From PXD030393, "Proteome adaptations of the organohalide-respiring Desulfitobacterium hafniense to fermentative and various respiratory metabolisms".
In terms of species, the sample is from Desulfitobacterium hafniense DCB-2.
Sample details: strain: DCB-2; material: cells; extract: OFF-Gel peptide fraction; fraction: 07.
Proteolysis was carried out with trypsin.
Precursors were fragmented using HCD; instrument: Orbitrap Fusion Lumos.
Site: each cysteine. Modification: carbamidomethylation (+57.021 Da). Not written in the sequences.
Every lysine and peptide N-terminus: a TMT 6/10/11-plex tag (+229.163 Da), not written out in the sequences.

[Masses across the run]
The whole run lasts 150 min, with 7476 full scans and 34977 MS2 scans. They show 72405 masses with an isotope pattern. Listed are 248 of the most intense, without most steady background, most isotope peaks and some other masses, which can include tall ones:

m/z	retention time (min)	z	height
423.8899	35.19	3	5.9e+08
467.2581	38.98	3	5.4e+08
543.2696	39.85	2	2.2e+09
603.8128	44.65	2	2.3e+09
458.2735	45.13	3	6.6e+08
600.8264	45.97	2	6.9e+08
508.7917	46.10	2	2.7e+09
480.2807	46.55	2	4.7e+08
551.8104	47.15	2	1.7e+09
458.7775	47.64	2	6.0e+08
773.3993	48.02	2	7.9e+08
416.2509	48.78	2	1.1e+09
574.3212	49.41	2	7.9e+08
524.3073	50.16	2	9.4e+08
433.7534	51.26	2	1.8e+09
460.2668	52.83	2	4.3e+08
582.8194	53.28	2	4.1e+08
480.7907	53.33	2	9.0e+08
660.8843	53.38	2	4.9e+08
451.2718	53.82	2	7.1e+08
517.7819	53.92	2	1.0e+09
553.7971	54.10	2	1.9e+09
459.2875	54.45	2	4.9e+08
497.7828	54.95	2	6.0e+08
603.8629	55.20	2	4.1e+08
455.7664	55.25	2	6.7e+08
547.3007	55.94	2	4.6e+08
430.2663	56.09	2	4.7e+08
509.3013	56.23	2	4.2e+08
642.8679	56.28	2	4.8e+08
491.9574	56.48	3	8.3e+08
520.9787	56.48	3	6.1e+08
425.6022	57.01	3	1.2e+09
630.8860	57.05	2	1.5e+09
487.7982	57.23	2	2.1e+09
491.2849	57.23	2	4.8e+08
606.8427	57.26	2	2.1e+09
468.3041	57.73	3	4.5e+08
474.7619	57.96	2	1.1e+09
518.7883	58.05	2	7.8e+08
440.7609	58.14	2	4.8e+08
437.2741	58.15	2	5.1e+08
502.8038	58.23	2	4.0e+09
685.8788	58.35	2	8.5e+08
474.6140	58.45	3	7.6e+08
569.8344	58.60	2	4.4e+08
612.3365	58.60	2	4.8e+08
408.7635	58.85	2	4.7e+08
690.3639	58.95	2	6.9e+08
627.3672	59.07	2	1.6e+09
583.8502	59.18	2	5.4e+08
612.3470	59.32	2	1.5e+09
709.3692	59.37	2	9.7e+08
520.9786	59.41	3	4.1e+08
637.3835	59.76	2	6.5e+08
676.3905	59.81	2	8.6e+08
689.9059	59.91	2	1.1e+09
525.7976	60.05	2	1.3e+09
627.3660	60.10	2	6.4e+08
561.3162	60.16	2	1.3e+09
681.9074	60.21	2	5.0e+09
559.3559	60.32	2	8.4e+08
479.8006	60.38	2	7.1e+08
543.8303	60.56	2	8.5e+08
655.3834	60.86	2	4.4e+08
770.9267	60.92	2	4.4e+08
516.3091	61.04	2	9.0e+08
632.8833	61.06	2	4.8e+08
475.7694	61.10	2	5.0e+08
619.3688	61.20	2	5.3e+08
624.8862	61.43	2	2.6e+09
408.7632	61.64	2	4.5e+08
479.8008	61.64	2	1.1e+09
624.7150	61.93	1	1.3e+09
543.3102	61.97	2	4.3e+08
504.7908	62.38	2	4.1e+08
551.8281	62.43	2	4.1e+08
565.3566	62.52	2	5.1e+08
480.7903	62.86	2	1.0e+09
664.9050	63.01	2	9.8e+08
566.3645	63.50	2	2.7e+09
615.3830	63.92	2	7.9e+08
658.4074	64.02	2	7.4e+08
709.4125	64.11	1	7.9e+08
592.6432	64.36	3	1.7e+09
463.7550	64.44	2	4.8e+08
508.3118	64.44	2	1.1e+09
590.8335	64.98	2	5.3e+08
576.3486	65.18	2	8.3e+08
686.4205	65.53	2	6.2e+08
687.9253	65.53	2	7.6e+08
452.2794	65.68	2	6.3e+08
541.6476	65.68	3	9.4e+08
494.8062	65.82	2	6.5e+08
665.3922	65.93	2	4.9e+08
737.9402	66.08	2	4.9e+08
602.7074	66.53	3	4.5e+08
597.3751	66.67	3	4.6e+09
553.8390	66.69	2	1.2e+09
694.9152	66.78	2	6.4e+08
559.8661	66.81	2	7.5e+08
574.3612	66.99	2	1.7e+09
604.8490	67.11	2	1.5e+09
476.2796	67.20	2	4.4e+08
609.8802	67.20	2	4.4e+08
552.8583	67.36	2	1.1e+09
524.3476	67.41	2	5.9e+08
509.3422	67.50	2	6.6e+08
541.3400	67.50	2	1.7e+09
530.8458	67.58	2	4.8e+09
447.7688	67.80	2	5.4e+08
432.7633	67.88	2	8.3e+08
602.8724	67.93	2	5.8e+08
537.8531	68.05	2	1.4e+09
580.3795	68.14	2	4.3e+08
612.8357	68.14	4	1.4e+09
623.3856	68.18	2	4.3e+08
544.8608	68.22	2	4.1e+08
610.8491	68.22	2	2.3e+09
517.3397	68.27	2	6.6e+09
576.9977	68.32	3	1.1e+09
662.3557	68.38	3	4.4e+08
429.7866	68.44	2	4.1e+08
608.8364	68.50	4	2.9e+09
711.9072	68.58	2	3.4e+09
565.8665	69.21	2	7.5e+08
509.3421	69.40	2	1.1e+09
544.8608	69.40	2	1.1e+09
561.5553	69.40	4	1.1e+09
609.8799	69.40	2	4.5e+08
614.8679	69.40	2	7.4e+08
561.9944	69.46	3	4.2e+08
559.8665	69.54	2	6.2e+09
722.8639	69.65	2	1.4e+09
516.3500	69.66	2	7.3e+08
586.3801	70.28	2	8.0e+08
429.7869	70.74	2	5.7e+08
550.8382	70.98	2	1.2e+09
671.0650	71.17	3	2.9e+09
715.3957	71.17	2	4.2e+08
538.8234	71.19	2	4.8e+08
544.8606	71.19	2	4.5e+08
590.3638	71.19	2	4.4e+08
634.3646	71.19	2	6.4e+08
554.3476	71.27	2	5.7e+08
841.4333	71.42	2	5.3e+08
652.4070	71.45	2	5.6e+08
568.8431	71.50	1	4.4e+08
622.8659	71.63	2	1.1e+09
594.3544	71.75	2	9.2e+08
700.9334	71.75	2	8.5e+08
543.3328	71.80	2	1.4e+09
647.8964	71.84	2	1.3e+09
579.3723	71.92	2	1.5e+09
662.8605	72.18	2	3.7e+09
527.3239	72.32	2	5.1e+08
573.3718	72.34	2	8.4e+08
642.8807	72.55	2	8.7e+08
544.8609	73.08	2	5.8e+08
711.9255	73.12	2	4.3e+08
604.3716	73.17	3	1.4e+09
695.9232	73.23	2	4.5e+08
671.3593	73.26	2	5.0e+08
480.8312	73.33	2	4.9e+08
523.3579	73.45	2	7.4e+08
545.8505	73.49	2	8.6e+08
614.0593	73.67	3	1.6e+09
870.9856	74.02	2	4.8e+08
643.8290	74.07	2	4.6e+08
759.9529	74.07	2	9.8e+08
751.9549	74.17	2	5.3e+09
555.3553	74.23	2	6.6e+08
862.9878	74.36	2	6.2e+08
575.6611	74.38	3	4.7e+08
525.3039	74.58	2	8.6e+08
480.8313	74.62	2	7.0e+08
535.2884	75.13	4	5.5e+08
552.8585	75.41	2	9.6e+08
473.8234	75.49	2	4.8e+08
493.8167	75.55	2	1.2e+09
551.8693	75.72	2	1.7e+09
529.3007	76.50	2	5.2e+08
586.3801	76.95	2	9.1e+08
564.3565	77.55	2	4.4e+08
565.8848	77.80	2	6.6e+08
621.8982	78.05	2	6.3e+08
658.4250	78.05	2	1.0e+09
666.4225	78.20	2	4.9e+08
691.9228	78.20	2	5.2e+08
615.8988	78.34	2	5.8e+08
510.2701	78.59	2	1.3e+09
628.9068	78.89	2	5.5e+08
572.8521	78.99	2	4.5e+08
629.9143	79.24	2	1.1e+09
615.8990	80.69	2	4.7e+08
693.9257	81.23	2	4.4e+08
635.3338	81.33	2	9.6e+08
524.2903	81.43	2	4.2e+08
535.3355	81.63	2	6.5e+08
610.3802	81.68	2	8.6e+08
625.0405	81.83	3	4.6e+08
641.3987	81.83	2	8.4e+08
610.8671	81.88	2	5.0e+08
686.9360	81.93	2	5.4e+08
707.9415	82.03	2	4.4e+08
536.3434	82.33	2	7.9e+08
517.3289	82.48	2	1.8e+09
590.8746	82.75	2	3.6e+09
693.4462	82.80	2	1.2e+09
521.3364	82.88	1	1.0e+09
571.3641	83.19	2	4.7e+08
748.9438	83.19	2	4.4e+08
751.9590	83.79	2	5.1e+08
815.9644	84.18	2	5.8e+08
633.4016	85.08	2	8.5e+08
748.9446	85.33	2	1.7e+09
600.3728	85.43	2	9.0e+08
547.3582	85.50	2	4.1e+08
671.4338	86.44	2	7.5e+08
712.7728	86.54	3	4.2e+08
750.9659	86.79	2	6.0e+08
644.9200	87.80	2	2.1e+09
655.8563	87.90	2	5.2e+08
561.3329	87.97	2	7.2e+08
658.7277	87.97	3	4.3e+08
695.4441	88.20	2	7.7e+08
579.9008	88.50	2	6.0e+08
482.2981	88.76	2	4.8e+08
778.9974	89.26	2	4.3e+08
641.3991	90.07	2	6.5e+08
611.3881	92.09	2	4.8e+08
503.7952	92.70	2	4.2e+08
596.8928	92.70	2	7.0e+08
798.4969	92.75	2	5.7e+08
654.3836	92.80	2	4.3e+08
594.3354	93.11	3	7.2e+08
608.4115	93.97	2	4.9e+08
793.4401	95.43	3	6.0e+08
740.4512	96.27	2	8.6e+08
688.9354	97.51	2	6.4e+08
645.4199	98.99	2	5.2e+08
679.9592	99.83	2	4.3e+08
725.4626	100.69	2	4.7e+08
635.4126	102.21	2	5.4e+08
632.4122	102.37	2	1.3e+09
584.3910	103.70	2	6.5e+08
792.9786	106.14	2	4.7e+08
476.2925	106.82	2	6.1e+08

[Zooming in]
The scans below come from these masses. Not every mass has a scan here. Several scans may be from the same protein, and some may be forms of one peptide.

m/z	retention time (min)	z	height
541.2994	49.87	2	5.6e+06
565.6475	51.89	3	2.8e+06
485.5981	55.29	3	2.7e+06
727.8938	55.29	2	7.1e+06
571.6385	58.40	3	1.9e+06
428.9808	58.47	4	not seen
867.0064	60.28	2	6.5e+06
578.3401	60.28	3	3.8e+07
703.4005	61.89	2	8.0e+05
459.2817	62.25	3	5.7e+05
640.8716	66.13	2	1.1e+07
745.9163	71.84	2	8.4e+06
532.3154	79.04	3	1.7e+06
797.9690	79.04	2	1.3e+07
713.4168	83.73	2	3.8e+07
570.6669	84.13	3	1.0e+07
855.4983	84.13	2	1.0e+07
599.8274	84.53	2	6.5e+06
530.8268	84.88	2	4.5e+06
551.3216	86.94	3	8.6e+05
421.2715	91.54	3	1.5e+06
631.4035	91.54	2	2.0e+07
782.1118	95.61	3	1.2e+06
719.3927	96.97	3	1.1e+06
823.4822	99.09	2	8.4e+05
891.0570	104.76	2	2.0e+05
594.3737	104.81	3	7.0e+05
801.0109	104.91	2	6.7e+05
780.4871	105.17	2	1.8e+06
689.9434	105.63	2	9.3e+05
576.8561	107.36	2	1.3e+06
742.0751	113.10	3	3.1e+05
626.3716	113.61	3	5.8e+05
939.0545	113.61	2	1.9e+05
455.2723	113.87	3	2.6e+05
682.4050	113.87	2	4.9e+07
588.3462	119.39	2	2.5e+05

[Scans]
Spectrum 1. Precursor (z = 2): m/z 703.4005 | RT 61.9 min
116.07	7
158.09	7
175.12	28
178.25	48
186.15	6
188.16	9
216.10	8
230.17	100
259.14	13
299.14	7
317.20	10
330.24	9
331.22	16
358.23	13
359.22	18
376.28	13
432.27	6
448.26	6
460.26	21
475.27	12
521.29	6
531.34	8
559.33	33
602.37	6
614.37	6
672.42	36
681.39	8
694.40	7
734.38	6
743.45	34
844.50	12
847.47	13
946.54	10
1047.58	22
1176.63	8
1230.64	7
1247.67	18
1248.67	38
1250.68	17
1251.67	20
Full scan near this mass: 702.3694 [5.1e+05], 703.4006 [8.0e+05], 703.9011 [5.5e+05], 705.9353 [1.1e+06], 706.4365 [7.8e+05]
Leading candidate: ETVLATNTATR (prob. 0.99)
Annotation:
y1-NH3 158.09
y1 175.12
internal TN 216.10
tag ion 230.17
y2-NH3 259.14
a1 331.22
b1 359.22
a2 432.27
y4 448.26
b2 460.26
a3 531.34
b3 559.33
b4 672.42
precursor-H2O^2 694.40
y7 734.38
b5 743.45
b6 844.50
y8 847.47
y9 946.54
y10 1047.58

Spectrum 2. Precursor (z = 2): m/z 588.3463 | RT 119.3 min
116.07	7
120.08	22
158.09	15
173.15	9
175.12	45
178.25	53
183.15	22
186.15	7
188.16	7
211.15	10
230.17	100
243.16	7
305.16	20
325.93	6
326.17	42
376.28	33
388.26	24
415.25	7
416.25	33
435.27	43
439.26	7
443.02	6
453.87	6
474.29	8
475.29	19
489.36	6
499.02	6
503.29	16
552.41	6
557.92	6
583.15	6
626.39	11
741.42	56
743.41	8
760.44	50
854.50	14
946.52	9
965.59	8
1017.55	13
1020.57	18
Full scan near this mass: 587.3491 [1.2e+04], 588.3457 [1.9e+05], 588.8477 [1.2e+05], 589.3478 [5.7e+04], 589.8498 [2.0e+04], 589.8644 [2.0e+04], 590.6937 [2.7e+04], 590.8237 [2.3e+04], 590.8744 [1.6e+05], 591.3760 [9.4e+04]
Leading candidate: WPLDLFR (prob. 0.90)
Annotation:
imm. F 120.08
y1-NH3 158.09
y1 175.12
internal PL-CO 183.15
internal PL 211.15
tag ion 230.17
y2-NH3 305.16
internal PLD 326.17
a1 388.26
b1 416.25
y3 435.27
internal PLDL 439.26
b3 626.39
b4 741.42
y6-NH3 743.41
y6 760.44
b5 854.50

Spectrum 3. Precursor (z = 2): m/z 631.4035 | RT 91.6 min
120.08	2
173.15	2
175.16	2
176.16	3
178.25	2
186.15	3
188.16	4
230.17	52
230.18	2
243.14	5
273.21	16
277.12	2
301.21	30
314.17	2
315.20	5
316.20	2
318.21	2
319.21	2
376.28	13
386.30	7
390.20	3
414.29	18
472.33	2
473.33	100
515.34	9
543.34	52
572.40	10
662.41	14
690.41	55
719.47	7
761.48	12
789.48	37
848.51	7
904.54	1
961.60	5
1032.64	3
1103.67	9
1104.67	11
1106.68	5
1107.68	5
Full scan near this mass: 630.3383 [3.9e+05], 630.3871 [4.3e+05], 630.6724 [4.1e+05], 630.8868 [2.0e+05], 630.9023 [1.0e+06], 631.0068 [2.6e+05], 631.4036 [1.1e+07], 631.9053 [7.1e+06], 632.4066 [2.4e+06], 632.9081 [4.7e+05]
Leading candidate: ALEFVPK (prob. 0.99)
Annotation:
imm. F 120.08
tag ion 230.17
internal LE 243.14
a1 273.21
internal EF 277.12
b1 301.21
y1 376.28
a2 386.30
internal LEF 390.20
b2 414.29
y2 473.33
a3 515.34
b3 543.34
y3 572.40
a4 662.41
b4 690.41
y4 719.47
a5 761.48
b5 789.48
y5 848.51
y6 961.60

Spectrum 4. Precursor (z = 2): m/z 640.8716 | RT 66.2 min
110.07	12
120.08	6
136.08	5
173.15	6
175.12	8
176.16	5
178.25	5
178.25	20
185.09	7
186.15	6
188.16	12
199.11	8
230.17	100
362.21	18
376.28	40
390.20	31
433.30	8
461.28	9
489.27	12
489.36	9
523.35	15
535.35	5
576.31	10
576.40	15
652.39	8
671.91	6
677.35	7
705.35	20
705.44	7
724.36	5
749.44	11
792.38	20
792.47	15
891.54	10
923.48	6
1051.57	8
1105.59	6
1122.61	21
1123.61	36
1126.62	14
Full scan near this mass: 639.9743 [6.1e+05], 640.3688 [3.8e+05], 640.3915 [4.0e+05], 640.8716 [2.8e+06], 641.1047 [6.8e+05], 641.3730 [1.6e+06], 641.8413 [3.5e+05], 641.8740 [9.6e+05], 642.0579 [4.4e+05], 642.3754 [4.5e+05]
Leading candidate: CVSESLK (prob. 0.99)
Annotation:
tag ion 230.17
a1 362.21
y1 376.28
b1 390.20
a2 461.28
b2 489.27
y2 489.36
b3 576.31
y3 576.40
a4 677.35
b4 705.35
y4 705.44
b5 792.38
y5 792.47
y6 891.54

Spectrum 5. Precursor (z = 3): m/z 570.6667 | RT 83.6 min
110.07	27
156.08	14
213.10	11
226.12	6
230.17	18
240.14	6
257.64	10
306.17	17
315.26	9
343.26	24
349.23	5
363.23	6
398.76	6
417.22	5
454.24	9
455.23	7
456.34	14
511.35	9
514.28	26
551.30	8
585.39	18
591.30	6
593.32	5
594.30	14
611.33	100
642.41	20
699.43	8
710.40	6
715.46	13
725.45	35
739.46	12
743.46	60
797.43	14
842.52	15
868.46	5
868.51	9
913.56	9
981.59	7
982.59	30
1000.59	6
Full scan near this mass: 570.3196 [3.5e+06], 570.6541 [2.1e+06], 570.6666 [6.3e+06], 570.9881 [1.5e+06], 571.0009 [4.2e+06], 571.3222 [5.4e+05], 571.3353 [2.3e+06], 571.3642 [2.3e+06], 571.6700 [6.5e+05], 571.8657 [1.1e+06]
Leading candidate: ILEGTVASVPPQGGR (prob. 0.99)
Annotation:
internal PQ 226.12
tag ion 230.17
y5^2 257.64
y6^2 306.17
a1 315.26
b1 343.26
y4 417.22
b2 456.34
y5 514.28
b3 585.39
y6-NH3 594.30
y6 611.33
b4 642.41
y7 710.40
a5 715.46
b5-H2O 725.45
b5 743.46
y8 797.43
b6 842.52
y9 868.46
b7 913.56
b8-H2O 982.59
b8 1000.59

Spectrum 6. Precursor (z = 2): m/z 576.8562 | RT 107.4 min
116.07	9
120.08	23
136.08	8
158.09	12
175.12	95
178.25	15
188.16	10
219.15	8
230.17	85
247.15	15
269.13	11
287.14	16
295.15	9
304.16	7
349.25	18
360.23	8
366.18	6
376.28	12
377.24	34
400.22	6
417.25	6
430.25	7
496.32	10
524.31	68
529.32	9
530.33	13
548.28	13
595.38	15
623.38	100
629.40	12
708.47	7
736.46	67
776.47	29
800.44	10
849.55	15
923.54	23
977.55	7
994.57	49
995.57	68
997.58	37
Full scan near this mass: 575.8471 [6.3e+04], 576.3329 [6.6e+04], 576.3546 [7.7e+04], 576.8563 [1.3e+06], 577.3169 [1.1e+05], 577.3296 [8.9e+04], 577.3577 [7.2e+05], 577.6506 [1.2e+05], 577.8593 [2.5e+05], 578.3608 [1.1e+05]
Leading candidate: FFVIIER (prob. 0.99)
Annotation:
imm. F 120.08
y1-NH3 158.09
y1 175.12
internal FV-CO 219.15
tag ion 230.17
internal FV 247.15
y2-NH3 287.14
y2 304.16
a1 349.25
internal FVI 360.23
b1 377.24
y3-NH3 400.22
y3 417.25
a2 496.32
b2 524.31
y4 530.33
a3 595.38
b3 623.38
y5 629.40
a4 708.47
b4 736.46
y6 776.47
b5 849.55

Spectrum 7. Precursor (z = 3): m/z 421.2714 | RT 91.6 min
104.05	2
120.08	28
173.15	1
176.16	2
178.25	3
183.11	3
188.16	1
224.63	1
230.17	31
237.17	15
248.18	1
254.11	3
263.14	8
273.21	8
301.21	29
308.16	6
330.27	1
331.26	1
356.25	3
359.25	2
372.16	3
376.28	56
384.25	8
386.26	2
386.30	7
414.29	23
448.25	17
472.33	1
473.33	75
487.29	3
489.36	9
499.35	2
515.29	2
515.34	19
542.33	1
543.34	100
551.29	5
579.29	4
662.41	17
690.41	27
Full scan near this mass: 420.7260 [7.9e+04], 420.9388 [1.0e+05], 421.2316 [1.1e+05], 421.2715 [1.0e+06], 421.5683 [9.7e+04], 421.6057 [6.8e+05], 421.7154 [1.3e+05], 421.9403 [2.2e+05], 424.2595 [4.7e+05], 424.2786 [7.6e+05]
The same neutral mass as scan 3, in a different charge state and at about the same time. The peaks in common include that scan's b1, b2, b3, b4, y1 and y2.
Leading candidate: ALEFVPK (prob. 0.95)
Annotation:
imm. F 120.08
tag ion 230.17
y2^2 237.17
a1 273.21
b1 301.21
y1-NH3 359.25
y1 376.28
a2 386.30
b2 414.29
y2 473.33
a3 515.34
b3 543.34
a4 662.41
b4 690.41

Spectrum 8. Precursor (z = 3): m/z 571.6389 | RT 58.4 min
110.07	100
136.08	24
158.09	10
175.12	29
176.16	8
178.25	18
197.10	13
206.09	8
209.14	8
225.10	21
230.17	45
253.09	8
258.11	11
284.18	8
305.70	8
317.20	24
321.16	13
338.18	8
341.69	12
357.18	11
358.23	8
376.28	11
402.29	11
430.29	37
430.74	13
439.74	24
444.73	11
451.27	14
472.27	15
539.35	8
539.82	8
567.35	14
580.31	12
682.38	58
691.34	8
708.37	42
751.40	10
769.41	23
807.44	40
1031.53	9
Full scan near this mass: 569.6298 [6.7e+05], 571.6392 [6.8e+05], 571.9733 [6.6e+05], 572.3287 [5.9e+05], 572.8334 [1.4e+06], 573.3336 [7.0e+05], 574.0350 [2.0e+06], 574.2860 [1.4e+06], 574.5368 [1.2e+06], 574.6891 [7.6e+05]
Leading candidate: SLHDSHVQELYR (prob. 0.99)
Annotation:
imm. H 110.07
imm. Y 136.08
y1-NH3 158.09
y1 175.12
internal SH-CO 197.10
internal SH 225.10
tag ion 230.17
internal HD 253.09
internal QE 258.11
b3^2 284.18
b1 317.20
y2-NH3 321.16
y2 338.18
b4^2 341.69
internal VQE 357.18
a2 402.29
b2 430.29
b6-H2O^2 444.73
y3 451.27
a3 539.35
b3 567.35
y4 580.31
b4 682.38
y5-NH3 691.34
y5 708.37
b5-H2O 751.40
b5 769.41
y6 807.44
y8 1031.53

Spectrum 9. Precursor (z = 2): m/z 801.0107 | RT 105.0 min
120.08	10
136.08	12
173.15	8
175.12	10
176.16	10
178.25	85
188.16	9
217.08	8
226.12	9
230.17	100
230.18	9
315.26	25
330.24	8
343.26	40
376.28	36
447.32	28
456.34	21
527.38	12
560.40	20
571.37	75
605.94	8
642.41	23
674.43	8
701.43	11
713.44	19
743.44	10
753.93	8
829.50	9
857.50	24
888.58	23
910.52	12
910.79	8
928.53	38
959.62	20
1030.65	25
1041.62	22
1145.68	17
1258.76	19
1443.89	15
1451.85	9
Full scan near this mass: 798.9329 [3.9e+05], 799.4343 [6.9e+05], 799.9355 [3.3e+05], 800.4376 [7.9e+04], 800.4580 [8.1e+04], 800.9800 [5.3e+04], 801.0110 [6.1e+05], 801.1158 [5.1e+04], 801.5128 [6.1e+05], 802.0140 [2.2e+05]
Leading candidate: ILDAAGSAILAK (prob. 0.99)
Annotation:
tag ion 230.17
a1 315.26
b1 343.26
y1 376.28
y2 447.32
b2 456.34
y3 560.40
b3 571.37
b4 642.41
b5 713.44
a7 829.50
b7 857.50
y7 888.58
b8-H2O 910.52
b8 928.53
y8 959.62
y9 1030.65
b9 1041.62
y10 1145.68
y11 1258.76

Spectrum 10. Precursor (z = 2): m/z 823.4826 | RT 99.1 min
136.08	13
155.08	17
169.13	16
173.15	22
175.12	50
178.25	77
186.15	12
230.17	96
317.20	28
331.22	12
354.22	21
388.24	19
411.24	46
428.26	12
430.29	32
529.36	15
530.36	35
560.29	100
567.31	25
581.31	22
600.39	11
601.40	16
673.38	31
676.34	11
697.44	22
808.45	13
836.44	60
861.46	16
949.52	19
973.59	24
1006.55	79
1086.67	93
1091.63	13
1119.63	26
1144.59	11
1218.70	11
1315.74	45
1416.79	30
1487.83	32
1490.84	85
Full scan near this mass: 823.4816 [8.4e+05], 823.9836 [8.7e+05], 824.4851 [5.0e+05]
Leading candidate: TGGDIYLGIVGPVR (prob. 0.99)
Annotation:
imm. Y 136.08
internal GP 155.08
y1 175.12
tag ion 230.17
b1 331.22
y3-NH3 354.22
b2 388.24
y4-NH3 411.24
y4 428.26
b4 560.29
b5 673.38
y7 697.44
a6 808.45
b6 836.44
b7 949.52
y9 973.59
b8 1006.55
y10 1086.67
a9 1091.63
b9 1119.63
b10 1218.70
y13 1315.74

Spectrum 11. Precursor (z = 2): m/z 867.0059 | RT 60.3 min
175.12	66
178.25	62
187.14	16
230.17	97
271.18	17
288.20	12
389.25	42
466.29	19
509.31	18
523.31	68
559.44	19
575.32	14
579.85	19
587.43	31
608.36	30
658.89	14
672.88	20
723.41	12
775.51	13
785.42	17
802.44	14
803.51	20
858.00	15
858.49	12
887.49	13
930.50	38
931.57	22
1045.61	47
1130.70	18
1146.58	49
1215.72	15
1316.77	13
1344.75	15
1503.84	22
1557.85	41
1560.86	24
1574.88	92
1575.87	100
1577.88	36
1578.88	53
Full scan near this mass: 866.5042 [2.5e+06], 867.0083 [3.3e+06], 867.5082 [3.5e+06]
Leading candidate: KSEQNIGETLR (prob. 0.99)
Annotation:
y1 175.12
tag ion 230.17
y2-NH3 271.18
y2 288.20
y3 389.25
b5^2 523.31
a1 559.44
y5 575.32
b6^2 579.85
b1 587.43
b7^2 608.36
b8^2 672.88
b9^2 723.41
a3 775.51
y7-NH3 785.42
y7 802.44
b3 803.51
precursor-H2O^2 858.00
precursor-NH3^2 858.49
y8 930.50
b4 931.57
b5 1045.61
y10 1146.58
b7 1215.72
a8 1316.77
b8 1344.75

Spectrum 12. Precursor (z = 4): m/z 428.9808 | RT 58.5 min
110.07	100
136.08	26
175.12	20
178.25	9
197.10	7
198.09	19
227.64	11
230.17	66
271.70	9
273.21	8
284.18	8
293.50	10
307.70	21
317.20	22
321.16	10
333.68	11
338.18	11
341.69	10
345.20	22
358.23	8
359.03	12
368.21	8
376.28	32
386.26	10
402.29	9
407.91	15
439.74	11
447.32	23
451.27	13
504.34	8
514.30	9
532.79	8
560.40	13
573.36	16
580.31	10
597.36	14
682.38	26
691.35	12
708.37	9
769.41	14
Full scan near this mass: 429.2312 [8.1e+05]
The same neutral mass as scan 8, at another charge and at about the same time. Shared peaks include scan 8's b4, b4^2, b5, y1, y2, y3, y4 and y5.
Leading candidate: SLHDSHVQELYR (prob. 0.99)
Annotation:
imm. H 110.07
imm. Y 136.08
y1 175.12
tag ion 230.17
b3^2 284.18
b1 317.20
y2-NH3 321.16
y2 338.18
b4^2 341.69
a2 402.29
y3 451.27
y4 580.31
b4 682.38
y5-NH3 691.35
y5 708.37
b5 769.41

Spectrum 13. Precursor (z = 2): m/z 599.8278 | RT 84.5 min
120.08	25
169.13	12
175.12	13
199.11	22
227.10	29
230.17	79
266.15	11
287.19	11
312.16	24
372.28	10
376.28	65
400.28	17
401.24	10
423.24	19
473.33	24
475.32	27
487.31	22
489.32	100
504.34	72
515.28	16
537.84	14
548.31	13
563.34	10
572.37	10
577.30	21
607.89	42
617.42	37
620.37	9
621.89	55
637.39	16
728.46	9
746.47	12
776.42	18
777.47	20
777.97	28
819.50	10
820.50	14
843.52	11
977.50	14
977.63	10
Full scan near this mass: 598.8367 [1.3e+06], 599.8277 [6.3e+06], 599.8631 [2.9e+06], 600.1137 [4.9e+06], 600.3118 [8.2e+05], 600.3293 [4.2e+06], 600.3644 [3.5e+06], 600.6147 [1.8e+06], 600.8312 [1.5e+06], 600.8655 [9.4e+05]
Leading candidate: NGFIDTFR (prob. 0.90)
Annotation:
imm. F 120.08
y1 175.12
tag ion 230.17
b2 401.24
y3 423.24
b3 548.31
b5 776.42
Another precursor seems to contribute: GLYGKPPAPVDPEIQK, charge 4, m/z 599.86; its peaks: y1 376.28, b2 400.28, y2 504.34, b3 563.34, y3 617.42, b4 620.37, y4 746.47, y5 843.52, b5 977.63

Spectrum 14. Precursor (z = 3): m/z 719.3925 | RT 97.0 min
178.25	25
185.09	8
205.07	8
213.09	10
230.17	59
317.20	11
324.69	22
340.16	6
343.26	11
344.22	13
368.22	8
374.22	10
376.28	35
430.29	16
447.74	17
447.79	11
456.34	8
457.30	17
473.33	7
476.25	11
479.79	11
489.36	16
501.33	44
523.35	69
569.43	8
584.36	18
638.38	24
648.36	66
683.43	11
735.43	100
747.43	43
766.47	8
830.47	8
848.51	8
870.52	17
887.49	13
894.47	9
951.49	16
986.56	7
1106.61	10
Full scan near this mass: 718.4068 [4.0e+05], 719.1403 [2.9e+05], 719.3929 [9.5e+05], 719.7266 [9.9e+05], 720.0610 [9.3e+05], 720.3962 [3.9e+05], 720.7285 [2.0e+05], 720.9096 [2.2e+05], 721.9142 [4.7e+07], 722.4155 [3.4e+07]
Leading candidate: SIAM[+15.9949]VM[+15.9949]GVGSNLPDFK (prob. 0.99)
Annotation:
internal PD-CO 185.09
internal M[+15.9949]G 205.07
internal PD 213.09
tag ion 230.17
b1 317.20
y4^2 368.22
y1 376.28
b2 430.29
a3 473.33
b3 501.33
y2 523.35
b4-CH4SO 584.36
y3 638.38
b4 648.36
b5-CH4SO 683.43
y4 735.43
b5 747.43
b6-CH4SO 830.47
y5 848.51
b7-CH4SO 887.49
b6 894.47
b7 951.49
b8-CH4SO 986.56
y8 1106.61

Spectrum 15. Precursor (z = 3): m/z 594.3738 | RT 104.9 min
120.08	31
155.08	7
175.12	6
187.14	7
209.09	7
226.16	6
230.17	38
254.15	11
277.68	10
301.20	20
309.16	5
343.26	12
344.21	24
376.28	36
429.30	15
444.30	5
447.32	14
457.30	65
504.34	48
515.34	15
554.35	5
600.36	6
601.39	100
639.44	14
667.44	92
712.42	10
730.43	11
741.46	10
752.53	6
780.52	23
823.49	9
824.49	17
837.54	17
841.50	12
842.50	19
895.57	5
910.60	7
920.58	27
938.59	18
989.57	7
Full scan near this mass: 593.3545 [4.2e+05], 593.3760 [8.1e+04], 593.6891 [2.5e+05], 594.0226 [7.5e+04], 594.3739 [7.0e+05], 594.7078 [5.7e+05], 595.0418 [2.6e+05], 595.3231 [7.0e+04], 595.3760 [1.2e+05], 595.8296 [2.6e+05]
Leading candidate: NLPLIGTIEPGAK (prob. 0.99)
Annotation:
internal PG 155.08
tag ion 230.17
y4^2 301.20
b1 344.21
y1 376.28
a2 429.30
y2 447.32
b2 457.30
y3 504.34
b3 554.35
y4 601.39
a4 639.44
b4 667.44
y5-H2O 712.42
y5 730.43
a5 752.53
b5 780.52
b6 837.54
a7 910.60
b7-H2O 920.58
b7 938.59

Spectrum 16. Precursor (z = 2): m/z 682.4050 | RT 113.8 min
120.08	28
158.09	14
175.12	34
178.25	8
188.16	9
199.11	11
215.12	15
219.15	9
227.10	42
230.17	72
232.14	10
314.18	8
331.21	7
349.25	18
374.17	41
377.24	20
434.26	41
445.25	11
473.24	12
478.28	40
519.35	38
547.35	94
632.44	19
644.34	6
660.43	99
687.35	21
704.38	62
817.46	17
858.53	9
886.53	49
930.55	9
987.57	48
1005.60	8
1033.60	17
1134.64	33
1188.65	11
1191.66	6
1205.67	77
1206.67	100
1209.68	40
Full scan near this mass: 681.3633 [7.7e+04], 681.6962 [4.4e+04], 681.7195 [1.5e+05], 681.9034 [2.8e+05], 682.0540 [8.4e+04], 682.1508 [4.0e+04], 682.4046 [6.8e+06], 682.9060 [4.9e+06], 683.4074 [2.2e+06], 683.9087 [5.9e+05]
Leading candidate: FGLIPEFVGR (prob. 0.99)
Annotation:
imm. F 120.08
y1-NH3 158.09
y1 175.12
internal PE-CO 199.11
y2-NH3 215.12
internal PE 227.10
tag ion 230.17
y2 232.14
y3-NH3 314.18
y3 331.21
a1 349.25
internal PEF 374.17
b1 377.24
b2 434.26
internal PEFV 473.24
y4 478.28
a3 519.35
b3 547.35
a4 632.44
b4 660.43
y6-NH3 687.35
y6 704.38
y7 817.46
a6 858.53
b6 886.53
y8 930.55
y9 987.57
a7 1005.60
b7 1033.60

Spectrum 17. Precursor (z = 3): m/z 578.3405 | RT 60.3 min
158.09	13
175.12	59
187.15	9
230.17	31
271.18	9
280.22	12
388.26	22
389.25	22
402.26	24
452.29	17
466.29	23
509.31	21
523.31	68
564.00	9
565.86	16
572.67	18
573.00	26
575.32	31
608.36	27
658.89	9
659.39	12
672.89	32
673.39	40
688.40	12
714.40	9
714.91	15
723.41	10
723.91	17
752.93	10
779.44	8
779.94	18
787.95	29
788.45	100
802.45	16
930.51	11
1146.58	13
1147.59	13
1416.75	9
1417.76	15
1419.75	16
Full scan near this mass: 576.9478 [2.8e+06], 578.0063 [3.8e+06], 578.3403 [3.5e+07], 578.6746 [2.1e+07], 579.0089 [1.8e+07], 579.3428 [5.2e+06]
Same neutral mass as scan 11, in a different charge state and at about the same time. Shared peaks include scan 11's b8^2, b9^2, y1, y3, y5, y7, y8 and y10.
Leading candidate: KSEQNIGETLR (prob. 0.99)
Annotation:
y1-NH3 158.09
y1 175.12
tag ion 230.17
y2-NH3 271.18
y3 389.25
b3^2 402.26
b4^2 466.29
b5^2 523.31
precursor-NH3^3 572.67
precursor-NH3^3 13C 573.00
y5 575.32
b7^2 608.36
b8^2 672.89
b8^2 13C 673.39
y6 688.40
b9-H2O^2 714.40
b9^2 723.41
b9^2 13C 723.91
y7 802.45
y8 930.51
y10 1146.58
y10 13C 1147.59

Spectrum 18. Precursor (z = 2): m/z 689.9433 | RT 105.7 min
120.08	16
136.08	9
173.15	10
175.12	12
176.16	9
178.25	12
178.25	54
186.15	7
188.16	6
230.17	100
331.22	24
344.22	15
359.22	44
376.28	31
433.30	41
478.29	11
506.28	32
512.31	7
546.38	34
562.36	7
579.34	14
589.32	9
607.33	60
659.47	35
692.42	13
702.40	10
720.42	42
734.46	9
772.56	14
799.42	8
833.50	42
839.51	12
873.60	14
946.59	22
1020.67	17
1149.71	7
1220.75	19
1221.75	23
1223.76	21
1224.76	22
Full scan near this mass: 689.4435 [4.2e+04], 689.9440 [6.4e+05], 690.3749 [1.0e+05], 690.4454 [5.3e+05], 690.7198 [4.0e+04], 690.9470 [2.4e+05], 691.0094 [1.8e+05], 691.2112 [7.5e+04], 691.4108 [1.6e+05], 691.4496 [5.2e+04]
Leading candidate: EFTIILGK (prob. 0.99)
Annotation:
imm. F 120.08
tag ion 230.17
a1 331.22
b1 359.22
y1 376.28
y2 433.30
a2 478.29
b2 506.28
y3 546.38
a3 579.34
b3-H2O 589.32
b3 607.33
y4 659.47
a4 692.42
b4-H2O 702.40
b4 720.42
y5 772.56
b5 833.50
y6 873.60
b6 946.59
y7 1020.67

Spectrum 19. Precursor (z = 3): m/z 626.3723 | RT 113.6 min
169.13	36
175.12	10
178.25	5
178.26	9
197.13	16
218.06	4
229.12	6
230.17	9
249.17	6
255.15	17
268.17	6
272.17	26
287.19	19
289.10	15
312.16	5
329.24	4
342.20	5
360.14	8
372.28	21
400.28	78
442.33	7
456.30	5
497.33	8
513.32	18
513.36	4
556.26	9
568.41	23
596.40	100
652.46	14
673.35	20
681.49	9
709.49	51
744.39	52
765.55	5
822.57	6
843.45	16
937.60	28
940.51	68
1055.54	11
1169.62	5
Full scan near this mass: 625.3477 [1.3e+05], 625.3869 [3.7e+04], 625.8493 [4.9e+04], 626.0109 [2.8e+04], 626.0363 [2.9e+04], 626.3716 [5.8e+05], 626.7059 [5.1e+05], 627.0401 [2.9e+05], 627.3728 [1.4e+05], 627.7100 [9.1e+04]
Leading candidate: GIPVILDPVACGAIPR (prob. 0.99)
Annotation:
internal PV-CO 169.13
y1 175.12
internal PV 197.13
internal CG 218.06
internal LD 229.12
tag ion 230.17
y2-NH3 255.15
internal PVA 268.17
y2 272.17
b1 287.19
internal ACG 289.10
internal DPV 312.16
internal ILD 342.20
internal ACGA 360.14
a2 372.28
b2 400.28
y4 456.30
b3 497.33
y5 513.32
internal PVACGA 556.26
a4 568.41
b4 596.40
y6 673.35
a5 681.49
b5 709.49
y7 744.39
b6 822.57
y8 843.45
b7 937.60
y9 940.51
y10 1055.54

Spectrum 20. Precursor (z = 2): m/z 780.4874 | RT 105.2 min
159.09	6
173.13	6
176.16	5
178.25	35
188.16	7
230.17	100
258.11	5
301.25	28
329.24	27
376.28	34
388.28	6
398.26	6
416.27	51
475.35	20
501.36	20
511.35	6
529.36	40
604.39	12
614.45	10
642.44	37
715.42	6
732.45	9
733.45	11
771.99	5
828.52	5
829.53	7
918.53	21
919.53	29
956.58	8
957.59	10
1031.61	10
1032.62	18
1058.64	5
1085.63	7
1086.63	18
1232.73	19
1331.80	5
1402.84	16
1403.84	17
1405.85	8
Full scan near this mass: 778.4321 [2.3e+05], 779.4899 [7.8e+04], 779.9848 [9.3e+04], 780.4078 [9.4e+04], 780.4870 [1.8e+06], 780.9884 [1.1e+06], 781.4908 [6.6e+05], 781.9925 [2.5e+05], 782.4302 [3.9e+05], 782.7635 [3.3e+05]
Leading candidate: VSIIWQEVK (prob. 0.99)
Annotation:
imm. W 159.09
tag ion 230.17
internal QE 258.11
a1 301.25
b1 329.24
y1 376.28
a2 388.28
b2-H2O 398.26
b2 416.27
y2 475.35
a3 501.36
b3-H2O 511.35
b3 529.36
y3 604.39
a4 614.45
b4 642.44
y4-NH3 715.42
y4 732.45
b5 828.52
y5 918.53
b6 956.58
y6 1031.61
b7 1085.63

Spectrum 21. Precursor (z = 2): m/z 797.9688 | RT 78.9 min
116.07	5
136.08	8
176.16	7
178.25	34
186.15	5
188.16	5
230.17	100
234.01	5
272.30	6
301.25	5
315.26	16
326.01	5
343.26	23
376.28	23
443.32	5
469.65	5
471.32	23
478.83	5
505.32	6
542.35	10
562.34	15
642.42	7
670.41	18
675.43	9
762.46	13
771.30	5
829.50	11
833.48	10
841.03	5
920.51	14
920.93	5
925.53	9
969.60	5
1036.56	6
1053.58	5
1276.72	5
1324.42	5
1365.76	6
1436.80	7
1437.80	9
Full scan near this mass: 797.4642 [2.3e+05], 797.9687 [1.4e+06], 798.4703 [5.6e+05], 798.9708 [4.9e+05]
Leading candidate: IQAQYSLGEK (prob. 0.99)
Annotation:
imm. Y 136.08
tag ion 230.17
a1 315.26
b1 343.26
y1 376.28
a2 443.32
b2 471.32
y2 505.32
b3 542.35
y3 562.34
a4 642.42
b4 670.41
y4 675.43
y5 762.46
b5 833.48
b6 920.51
y6 925.53
y7-NH3 1036.56
y7 1053.58

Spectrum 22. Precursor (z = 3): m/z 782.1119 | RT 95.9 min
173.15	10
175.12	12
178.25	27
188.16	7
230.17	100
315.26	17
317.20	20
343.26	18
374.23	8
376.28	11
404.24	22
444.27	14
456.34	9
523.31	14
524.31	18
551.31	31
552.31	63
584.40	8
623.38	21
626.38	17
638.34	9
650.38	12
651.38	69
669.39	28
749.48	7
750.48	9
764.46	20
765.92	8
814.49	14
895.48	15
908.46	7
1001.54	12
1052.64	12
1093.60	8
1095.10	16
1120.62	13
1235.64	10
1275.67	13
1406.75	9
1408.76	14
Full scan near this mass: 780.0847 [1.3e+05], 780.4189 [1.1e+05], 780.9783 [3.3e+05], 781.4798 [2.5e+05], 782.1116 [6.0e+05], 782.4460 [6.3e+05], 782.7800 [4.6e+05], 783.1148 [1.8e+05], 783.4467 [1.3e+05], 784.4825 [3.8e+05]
Leading candidate: ILQTEVRPPWGPDYSK (prob. 0.99)
Annotation:
tag ion 230.17
a1 315.26
b1 343.26
y1 376.28
b2 456.34
b3 584.40
b9-H2O^2 623.38
y3 626.38
y9^2 638.34
y11^2 765.92
b5 814.49
y6 895.48
y15^2 1001.54
b7-NH3 1052.64
y9 1275.67

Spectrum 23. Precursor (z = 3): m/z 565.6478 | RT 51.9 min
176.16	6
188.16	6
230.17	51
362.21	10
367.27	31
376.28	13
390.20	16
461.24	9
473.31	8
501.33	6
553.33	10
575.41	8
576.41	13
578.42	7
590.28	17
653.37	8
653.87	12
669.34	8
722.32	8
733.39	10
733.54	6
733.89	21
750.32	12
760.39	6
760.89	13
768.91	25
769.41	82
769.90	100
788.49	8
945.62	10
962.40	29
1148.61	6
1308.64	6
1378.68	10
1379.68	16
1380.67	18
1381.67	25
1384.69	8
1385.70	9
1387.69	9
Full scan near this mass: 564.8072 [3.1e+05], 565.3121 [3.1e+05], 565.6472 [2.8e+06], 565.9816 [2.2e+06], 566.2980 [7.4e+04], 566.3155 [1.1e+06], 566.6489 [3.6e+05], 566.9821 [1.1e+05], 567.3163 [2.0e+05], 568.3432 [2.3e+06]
Leading candidate: CAECPDKK (prob. 0.99)
Annotation:
tag ion 230.17
a1 362.21
y2^2 367.27
y1 376.28
b1 390.20
b2 461.24
y4^2 473.31
y5^2 553.33
b3 590.28
y7^2 653.37
y7^2 13C 653.87
a4 722.32
y2 733.54
b4 750.32
y4 945.62
b6 962.40

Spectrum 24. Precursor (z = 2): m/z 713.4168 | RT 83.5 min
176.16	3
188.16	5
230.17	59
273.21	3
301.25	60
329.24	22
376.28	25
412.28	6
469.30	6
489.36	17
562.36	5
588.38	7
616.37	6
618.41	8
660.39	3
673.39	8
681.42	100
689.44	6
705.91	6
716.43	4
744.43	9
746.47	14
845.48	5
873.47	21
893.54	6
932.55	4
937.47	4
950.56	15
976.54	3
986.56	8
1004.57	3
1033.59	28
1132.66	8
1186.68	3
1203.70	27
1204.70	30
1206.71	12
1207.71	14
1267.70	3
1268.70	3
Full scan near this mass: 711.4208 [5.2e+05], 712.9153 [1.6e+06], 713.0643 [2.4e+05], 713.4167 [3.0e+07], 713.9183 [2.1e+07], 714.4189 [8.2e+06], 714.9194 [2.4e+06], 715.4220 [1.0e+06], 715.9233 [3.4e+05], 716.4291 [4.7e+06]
Leading candidate: VM[+15.9949]GFGAEIK (prob. 0.99)
Annotation:
tag ion 230.17
a1 301.25
b1 329.24
y1 376.28
b2-CH4SO 412.28
b3-CH4SO 469.30
y2 489.36
b4-CH4SO 616.37
y3 618.41
b5-CH4SO 673.39
precursor-CH4SO^2 681.42
y4 689.44
b6-CH4SO 744.43
y5 746.47
b7-CH4SO 873.47
y6 893.54
y7-H2O 932.55
b7 937.47
y7 950.56
b8-CH4SO 986.56
y8-CH4SO 1033.59

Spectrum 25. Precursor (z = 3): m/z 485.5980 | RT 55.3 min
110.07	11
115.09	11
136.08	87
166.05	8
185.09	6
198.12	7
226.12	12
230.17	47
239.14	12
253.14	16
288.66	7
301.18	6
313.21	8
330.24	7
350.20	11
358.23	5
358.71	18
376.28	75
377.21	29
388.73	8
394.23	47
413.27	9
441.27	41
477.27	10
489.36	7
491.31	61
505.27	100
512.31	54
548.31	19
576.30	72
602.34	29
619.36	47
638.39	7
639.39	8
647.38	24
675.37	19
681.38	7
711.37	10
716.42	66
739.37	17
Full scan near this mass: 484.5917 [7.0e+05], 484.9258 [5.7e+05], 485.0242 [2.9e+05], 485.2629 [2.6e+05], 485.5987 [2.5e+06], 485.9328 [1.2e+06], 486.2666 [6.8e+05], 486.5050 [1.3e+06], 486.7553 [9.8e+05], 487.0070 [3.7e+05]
Leading candidate: M[+15.9949]QAYPQDK (prob. 0.99)
Annotation:
imm. Y 136.08
internal PQ-CO 198.12
internal PQ 226.12
tag ion 230.17
y3-H2O^2 301.18
y4-NH3^2 350.20
y4^2 358.71
y1 376.28
b1 377.21
b2-CH4SO 441.27
a2 477.27
y2 491.31
b2 505.27
b3-CH4SO 512.31
a3 548.31
b3 576.30
y3-NH3 602.34
y3 619.36
b4-CH4SO 675.37
a4 711.37
y4 716.42
b4 739.37

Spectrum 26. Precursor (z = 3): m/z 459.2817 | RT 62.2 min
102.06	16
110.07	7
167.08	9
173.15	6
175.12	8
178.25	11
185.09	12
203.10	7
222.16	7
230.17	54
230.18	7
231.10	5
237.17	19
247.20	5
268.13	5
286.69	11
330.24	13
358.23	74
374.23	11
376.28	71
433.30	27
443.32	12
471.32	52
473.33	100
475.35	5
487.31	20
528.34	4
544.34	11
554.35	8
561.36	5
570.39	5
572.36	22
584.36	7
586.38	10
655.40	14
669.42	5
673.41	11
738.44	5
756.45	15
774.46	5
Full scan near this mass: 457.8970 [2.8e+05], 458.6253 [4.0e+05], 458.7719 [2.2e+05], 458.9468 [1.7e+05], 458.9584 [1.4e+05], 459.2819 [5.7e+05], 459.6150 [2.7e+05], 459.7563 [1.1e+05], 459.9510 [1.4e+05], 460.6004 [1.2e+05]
Leading candidate: QITTTEPK (prob. 0.99)
Annotation:
imm. E 102.06
internal TT-H2O 185.09
internal TT 203.10
tag ion 230.17
internal TE 231.10
y2^2 237.17
a1 330.24
b1 358.23
y1 376.28
a2 443.32
b2 471.32
y2 473.33
b3-H2O 554.35
b3 572.36
y3-H2O 584.36
b4-H2O 655.40
b4 673.41
b5-H2O 756.45
b5 774.46

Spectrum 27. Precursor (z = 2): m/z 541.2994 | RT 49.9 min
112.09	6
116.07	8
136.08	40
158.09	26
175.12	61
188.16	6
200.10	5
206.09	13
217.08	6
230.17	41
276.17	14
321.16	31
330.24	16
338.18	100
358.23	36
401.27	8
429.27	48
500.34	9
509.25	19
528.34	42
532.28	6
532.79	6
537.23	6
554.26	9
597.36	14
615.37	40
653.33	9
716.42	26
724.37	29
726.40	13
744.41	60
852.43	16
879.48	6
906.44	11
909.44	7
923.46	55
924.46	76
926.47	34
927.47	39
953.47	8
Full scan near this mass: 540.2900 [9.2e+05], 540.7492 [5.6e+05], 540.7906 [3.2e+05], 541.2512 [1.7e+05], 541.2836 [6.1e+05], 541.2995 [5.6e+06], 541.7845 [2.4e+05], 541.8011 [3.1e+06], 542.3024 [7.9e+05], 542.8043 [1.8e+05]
Leading candidate: QAVSEYR (prob. 0.99)
Annotation:
imm. R-NH3 112.09
imm. Y 136.08
y1-NH3 158.09
y1 175.12
internal SE 217.08
tag ion 230.17
y2-NH3 321.16
a1 330.24
y2 338.18
b1 358.23
a2 401.27
b2 429.27
a3 500.34
b3 528.34
precursor-NH3^2 532.79
y4-NH3 537.23
y4 554.26
b4-H2O 597.36
b4 615.37
y5 653.33
a5 716.42
y6 724.37
b5-H2O 726.40
b5 744.41

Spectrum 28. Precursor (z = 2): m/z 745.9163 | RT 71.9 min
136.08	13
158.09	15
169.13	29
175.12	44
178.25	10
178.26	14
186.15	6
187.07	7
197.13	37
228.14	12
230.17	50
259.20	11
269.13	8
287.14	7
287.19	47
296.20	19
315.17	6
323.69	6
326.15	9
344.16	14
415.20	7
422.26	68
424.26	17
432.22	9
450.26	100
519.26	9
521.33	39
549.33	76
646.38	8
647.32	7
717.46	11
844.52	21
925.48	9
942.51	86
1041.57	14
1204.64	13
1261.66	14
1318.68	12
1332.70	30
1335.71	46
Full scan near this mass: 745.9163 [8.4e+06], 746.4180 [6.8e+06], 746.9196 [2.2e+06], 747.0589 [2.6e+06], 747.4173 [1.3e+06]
Leading candidate: GYVPVVQSAGER (prob. 0.99)
Annotation:
imm. Y 136.08
y1-NH3 158.09
internal VP-CO 169.13
y1 175.12
internal GE 187.07
internal VP 197.13
internal VQ 228.14
tag ion 230.17
a1 259.20
y2-NH3 287.14
b1 287.19
internal VPV 296.20
internal VQS 315.17
y3-NH3 344.16
y4-NH3 415.20
a2 422.26
internal PVVQ 424.26
y4 432.22
b2 450.26
y5 519.26
a3 521.33
b3 549.33
b4 646.38
y6 647.32
b6 844.52
y9-NH3 925.48
y9 942.51
y10 1041.57
y11 1204.64

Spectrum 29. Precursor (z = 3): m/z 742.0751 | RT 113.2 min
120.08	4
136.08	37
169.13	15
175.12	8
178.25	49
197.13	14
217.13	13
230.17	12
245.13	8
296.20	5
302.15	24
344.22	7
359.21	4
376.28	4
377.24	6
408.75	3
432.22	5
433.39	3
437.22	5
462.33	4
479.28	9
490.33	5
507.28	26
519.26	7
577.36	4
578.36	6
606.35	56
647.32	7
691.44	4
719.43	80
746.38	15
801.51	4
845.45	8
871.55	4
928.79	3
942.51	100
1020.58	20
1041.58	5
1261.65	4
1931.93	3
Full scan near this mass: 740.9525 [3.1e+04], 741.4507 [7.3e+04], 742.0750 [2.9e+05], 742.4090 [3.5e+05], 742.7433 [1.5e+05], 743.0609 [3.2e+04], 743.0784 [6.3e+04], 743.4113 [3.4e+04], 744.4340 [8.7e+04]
Against scan 28, this peptide measures about 733.39 Da heavier. The peaks in common include that scan's y1, y4, y5, y6, y9 and y10. Shifted by that mass: that scan's b1 to 1020.58 (b7 here).
Leading candidate: NYVIPFGYVPVVQSAGER (prob. 0.99)
Annotation:
imm. F 120.08
imm. Y 136.08
internal VP-CO 169.13
y1 175.12
internal VP 197.13
internal PF-CO 217.13
tag ion 230.17
internal PF 245.13
internal VPV 296.20
internal PFG 302.15
b1 344.22
y4 432.22
a2 479.28
b2 507.28
y5 519.26
a3 578.36
b3 606.35
y6 647.32
a4 691.44
b4 719.43
y7 746.38
y8 845.45
y9 942.51
b7 1020.58
y10 1041.58
y12 1261.65

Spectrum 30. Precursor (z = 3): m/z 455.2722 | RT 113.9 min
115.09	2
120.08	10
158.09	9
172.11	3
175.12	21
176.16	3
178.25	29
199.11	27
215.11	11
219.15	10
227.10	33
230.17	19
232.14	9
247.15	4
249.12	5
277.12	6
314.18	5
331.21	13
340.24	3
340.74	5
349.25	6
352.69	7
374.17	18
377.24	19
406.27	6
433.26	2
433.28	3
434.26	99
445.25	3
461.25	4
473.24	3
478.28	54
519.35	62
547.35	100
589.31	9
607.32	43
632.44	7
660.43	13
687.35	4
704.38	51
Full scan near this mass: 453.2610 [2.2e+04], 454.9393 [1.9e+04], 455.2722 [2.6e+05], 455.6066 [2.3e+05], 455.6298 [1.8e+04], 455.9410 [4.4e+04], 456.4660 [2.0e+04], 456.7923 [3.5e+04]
The same neutral mass as scan 16, in a different charge state and at about the same time. Recurring here: that scan's b2, b3, b4, y1, y2, y3, y4 and y6.
Leading candidate: FGLIPEFVGR (prob. 0.99)
Annotation:
imm. F 120.08
y1-NH3 158.09
y1 175.12
internal PE-CO 199.11
y2-NH3 215.11
internal FV-CO 219.15
internal PE 227.10
tag ion 230.17
y2 232.14
internal FV 247.15
internal EF-CO 249.12
internal EF 277.12
y3-NH3 314.18
y3 331.21
a1 349.25
y6^2 352.69
internal PEF 374.17
b1 377.24
a2 406.27
b2 434.26
y4-NH3 461.25
internal PEFV 473.24
y4 478.28
a3 519.35
b3 547.35
y5-H2O 589.31
y5 607.32
a4 632.44
b4 660.43
y6-NH3 687.35
y6 704.38

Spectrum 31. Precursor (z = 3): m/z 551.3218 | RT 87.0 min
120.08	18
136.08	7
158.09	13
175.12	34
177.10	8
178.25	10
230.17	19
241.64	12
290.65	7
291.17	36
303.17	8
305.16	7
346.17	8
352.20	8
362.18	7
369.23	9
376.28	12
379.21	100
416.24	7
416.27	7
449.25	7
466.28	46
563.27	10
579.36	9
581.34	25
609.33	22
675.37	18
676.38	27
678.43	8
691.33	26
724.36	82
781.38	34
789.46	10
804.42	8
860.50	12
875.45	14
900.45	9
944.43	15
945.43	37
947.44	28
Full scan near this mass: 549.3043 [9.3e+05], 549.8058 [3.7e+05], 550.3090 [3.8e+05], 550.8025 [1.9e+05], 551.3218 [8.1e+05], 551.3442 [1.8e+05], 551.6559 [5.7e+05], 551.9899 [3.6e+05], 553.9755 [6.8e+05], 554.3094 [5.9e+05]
Leading candidate: AM[+15.9949]DQIAVVIPPPR (prob. 0.99)
Annotation:
y1-NH3 158.09
y1 175.12
tag ion 230.17
y3-NH3 352.20
y3 369.23
y4-NH3 449.25
y4 466.28
b3 563.27
y5 579.36
y12^2 676.38
y6 678.43
b4 691.33
b5 804.42
b6 875.45

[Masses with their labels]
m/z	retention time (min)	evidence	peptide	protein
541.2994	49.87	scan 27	QAVSEYR	Ferredoxin (B8FPI9)
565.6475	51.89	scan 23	CAECPDKK	Ferredoxin (B8FPI9)
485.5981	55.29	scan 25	M[+15.9949]QAYPQDK	Ferredoxin (B8FPI9)
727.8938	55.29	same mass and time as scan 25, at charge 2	M[+15.9949]QAYPQDK	Ferredoxin (B8FPI9)
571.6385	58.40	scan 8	SLHDSHVQELYR	Transcriptional regulator, ArsR family (B8FYA4)
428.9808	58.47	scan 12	SLHDSHVQELYR	Transcriptional regulator, ArsR family (B8FYA4)
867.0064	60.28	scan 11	KSEQNIGETLR	clpX
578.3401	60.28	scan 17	KSEQNIGETLR	clpX
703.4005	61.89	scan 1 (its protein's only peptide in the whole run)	ETVLATNTATR	Putative cell wall binding repeat 2-containing protein (B8G259) (rests on one peptide)
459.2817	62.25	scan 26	QITTTEPK	Stage IV sporulation protein A (B8G2P6)
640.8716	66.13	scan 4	CVSESLK	Exodeoxyribonuclease III Xth (B8FWT9)
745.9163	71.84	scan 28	GYVPVVQSAGER	Extracellular solute-binding protein family 1 (B8FVE4)
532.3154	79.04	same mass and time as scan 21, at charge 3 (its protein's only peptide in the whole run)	IQAQYSLGEK	coaE (rests on one peptide)
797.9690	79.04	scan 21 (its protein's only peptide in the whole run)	IQAQYSLGEK	coaE (rests on one peptide)
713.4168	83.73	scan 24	VM[+15.9949]GFGAEIK	clpX
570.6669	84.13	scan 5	ILEGTVASVPPQGGR	clpX
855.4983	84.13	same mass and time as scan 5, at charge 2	ILEGTVASVPPQGGR	clpX
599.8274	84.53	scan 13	NGFIDTFR	Exodeoxyribonuclease III Xth (B8FWT9)
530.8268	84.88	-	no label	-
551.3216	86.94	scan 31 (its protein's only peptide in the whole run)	AM[+15.9949]DQIAVVIPPPR	Pseudouridine synthase (B8FT16) (rests on one peptide)
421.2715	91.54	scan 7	ALEFVPK	Ferredoxin (B8FPI9)
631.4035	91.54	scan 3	ALEFVPK	Ferredoxin (B8FPI9)
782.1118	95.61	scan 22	ILQTEVRPPWGPDYSK	Extracellular solute-binding protein family 1 (B8FVE4)
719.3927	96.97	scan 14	SIAM[+15.9949]VM[+15.9949]GVGSNLPDFK	Vitamin B12 dependent methionine synthase activation region (B8FSA6)
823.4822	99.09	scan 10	TGGDIYLGIVGPVR	Stage IV sporulation protein A (B8G2P6)
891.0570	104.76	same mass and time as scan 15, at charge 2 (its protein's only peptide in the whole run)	NLPLIGTIEPGAK	murI (rests on one peptide)
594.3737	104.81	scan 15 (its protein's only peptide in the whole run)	NLPLIGTIEPGAK	murI (rests on one peptide)
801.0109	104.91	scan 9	ILDAAGSAILAK	Vitamin B12 dependent methionine synthase activation region (B8FSA6)
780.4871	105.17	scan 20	VSIIWQEVK	Vitamin B12 dependent methionine synthase activation region (B8FSA6)
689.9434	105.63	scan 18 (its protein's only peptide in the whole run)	EFTIILGK	Type I phosphodiesterase/nucleotide pyrophosphatase (B8FV45) (rests on one peptide)
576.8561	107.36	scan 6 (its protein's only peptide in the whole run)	FFVIIER	Sialate O-acetylesterase domain-containing protein (B8FPC0) (rests on one peptide)
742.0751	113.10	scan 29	NYVIPFGYVPVVQSAGER	Extracellular solute-binding protein family 1 (B8FVE4)
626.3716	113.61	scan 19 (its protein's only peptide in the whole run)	GIPVILDPVACGAIPR	thiM (rests on one peptide)
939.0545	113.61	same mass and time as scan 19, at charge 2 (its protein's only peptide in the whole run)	GIPVILDPVACGAIPR	thiM (rests on one peptide)
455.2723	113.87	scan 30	FGLIPEFVGR	clpX
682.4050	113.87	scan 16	FGLIPEFVGR	clpX
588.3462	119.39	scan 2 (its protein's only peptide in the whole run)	WPLDLFR	Alpha-1,4 glucan phosphorylase (B8G1G6) (rests on one peptide)

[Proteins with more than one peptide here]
- Scans 3, 7, 23, 25 and 27: 4 peptides of Ferredoxin (Dhaf_3403, B8FPI9). These scans cover residues 35-41, 125-132, 224-231 and 290-296 of its 347 residues.
- Scans 4 and 13: 2 peptides of Exodeoxyribonuclease III Xth (Dhaf_4586, B8FWT9). These scans cover residues 180-187 and 219-225 of its 250 residues.
- Scans 5, 11, 16, 17, 24 and 30: 4 peptides of ATP-dependent Clp protease ATP-binding subunit ClpX (clpX, B8FVI0). These scans cover residues 211-225, 263-271, 273-283 and 293-302 of its 421 residues.
- Scans 9, 14 and 20: 3 peptides of Vitamin B12 dependent methionine synthase activation region (Dhaf_3878, B8FSA6). These scans cover residues 53-61, 122-133 and 197-212 of its 236 residues.
- Scans 10 and 26: 2 peptides of Stage IV sporulation protein A (Dhaf_3378, B8G2P6). These scans cover residues 14-27 and 67-74 of its 494 residues.
- Scans 22, 28 and 29: 3 peptides of Extracellular solute-binding protein family 1 (Dhaf_2627, B8FVE4). These scans cover residues 351-368 and 385-400 of its 434 residues.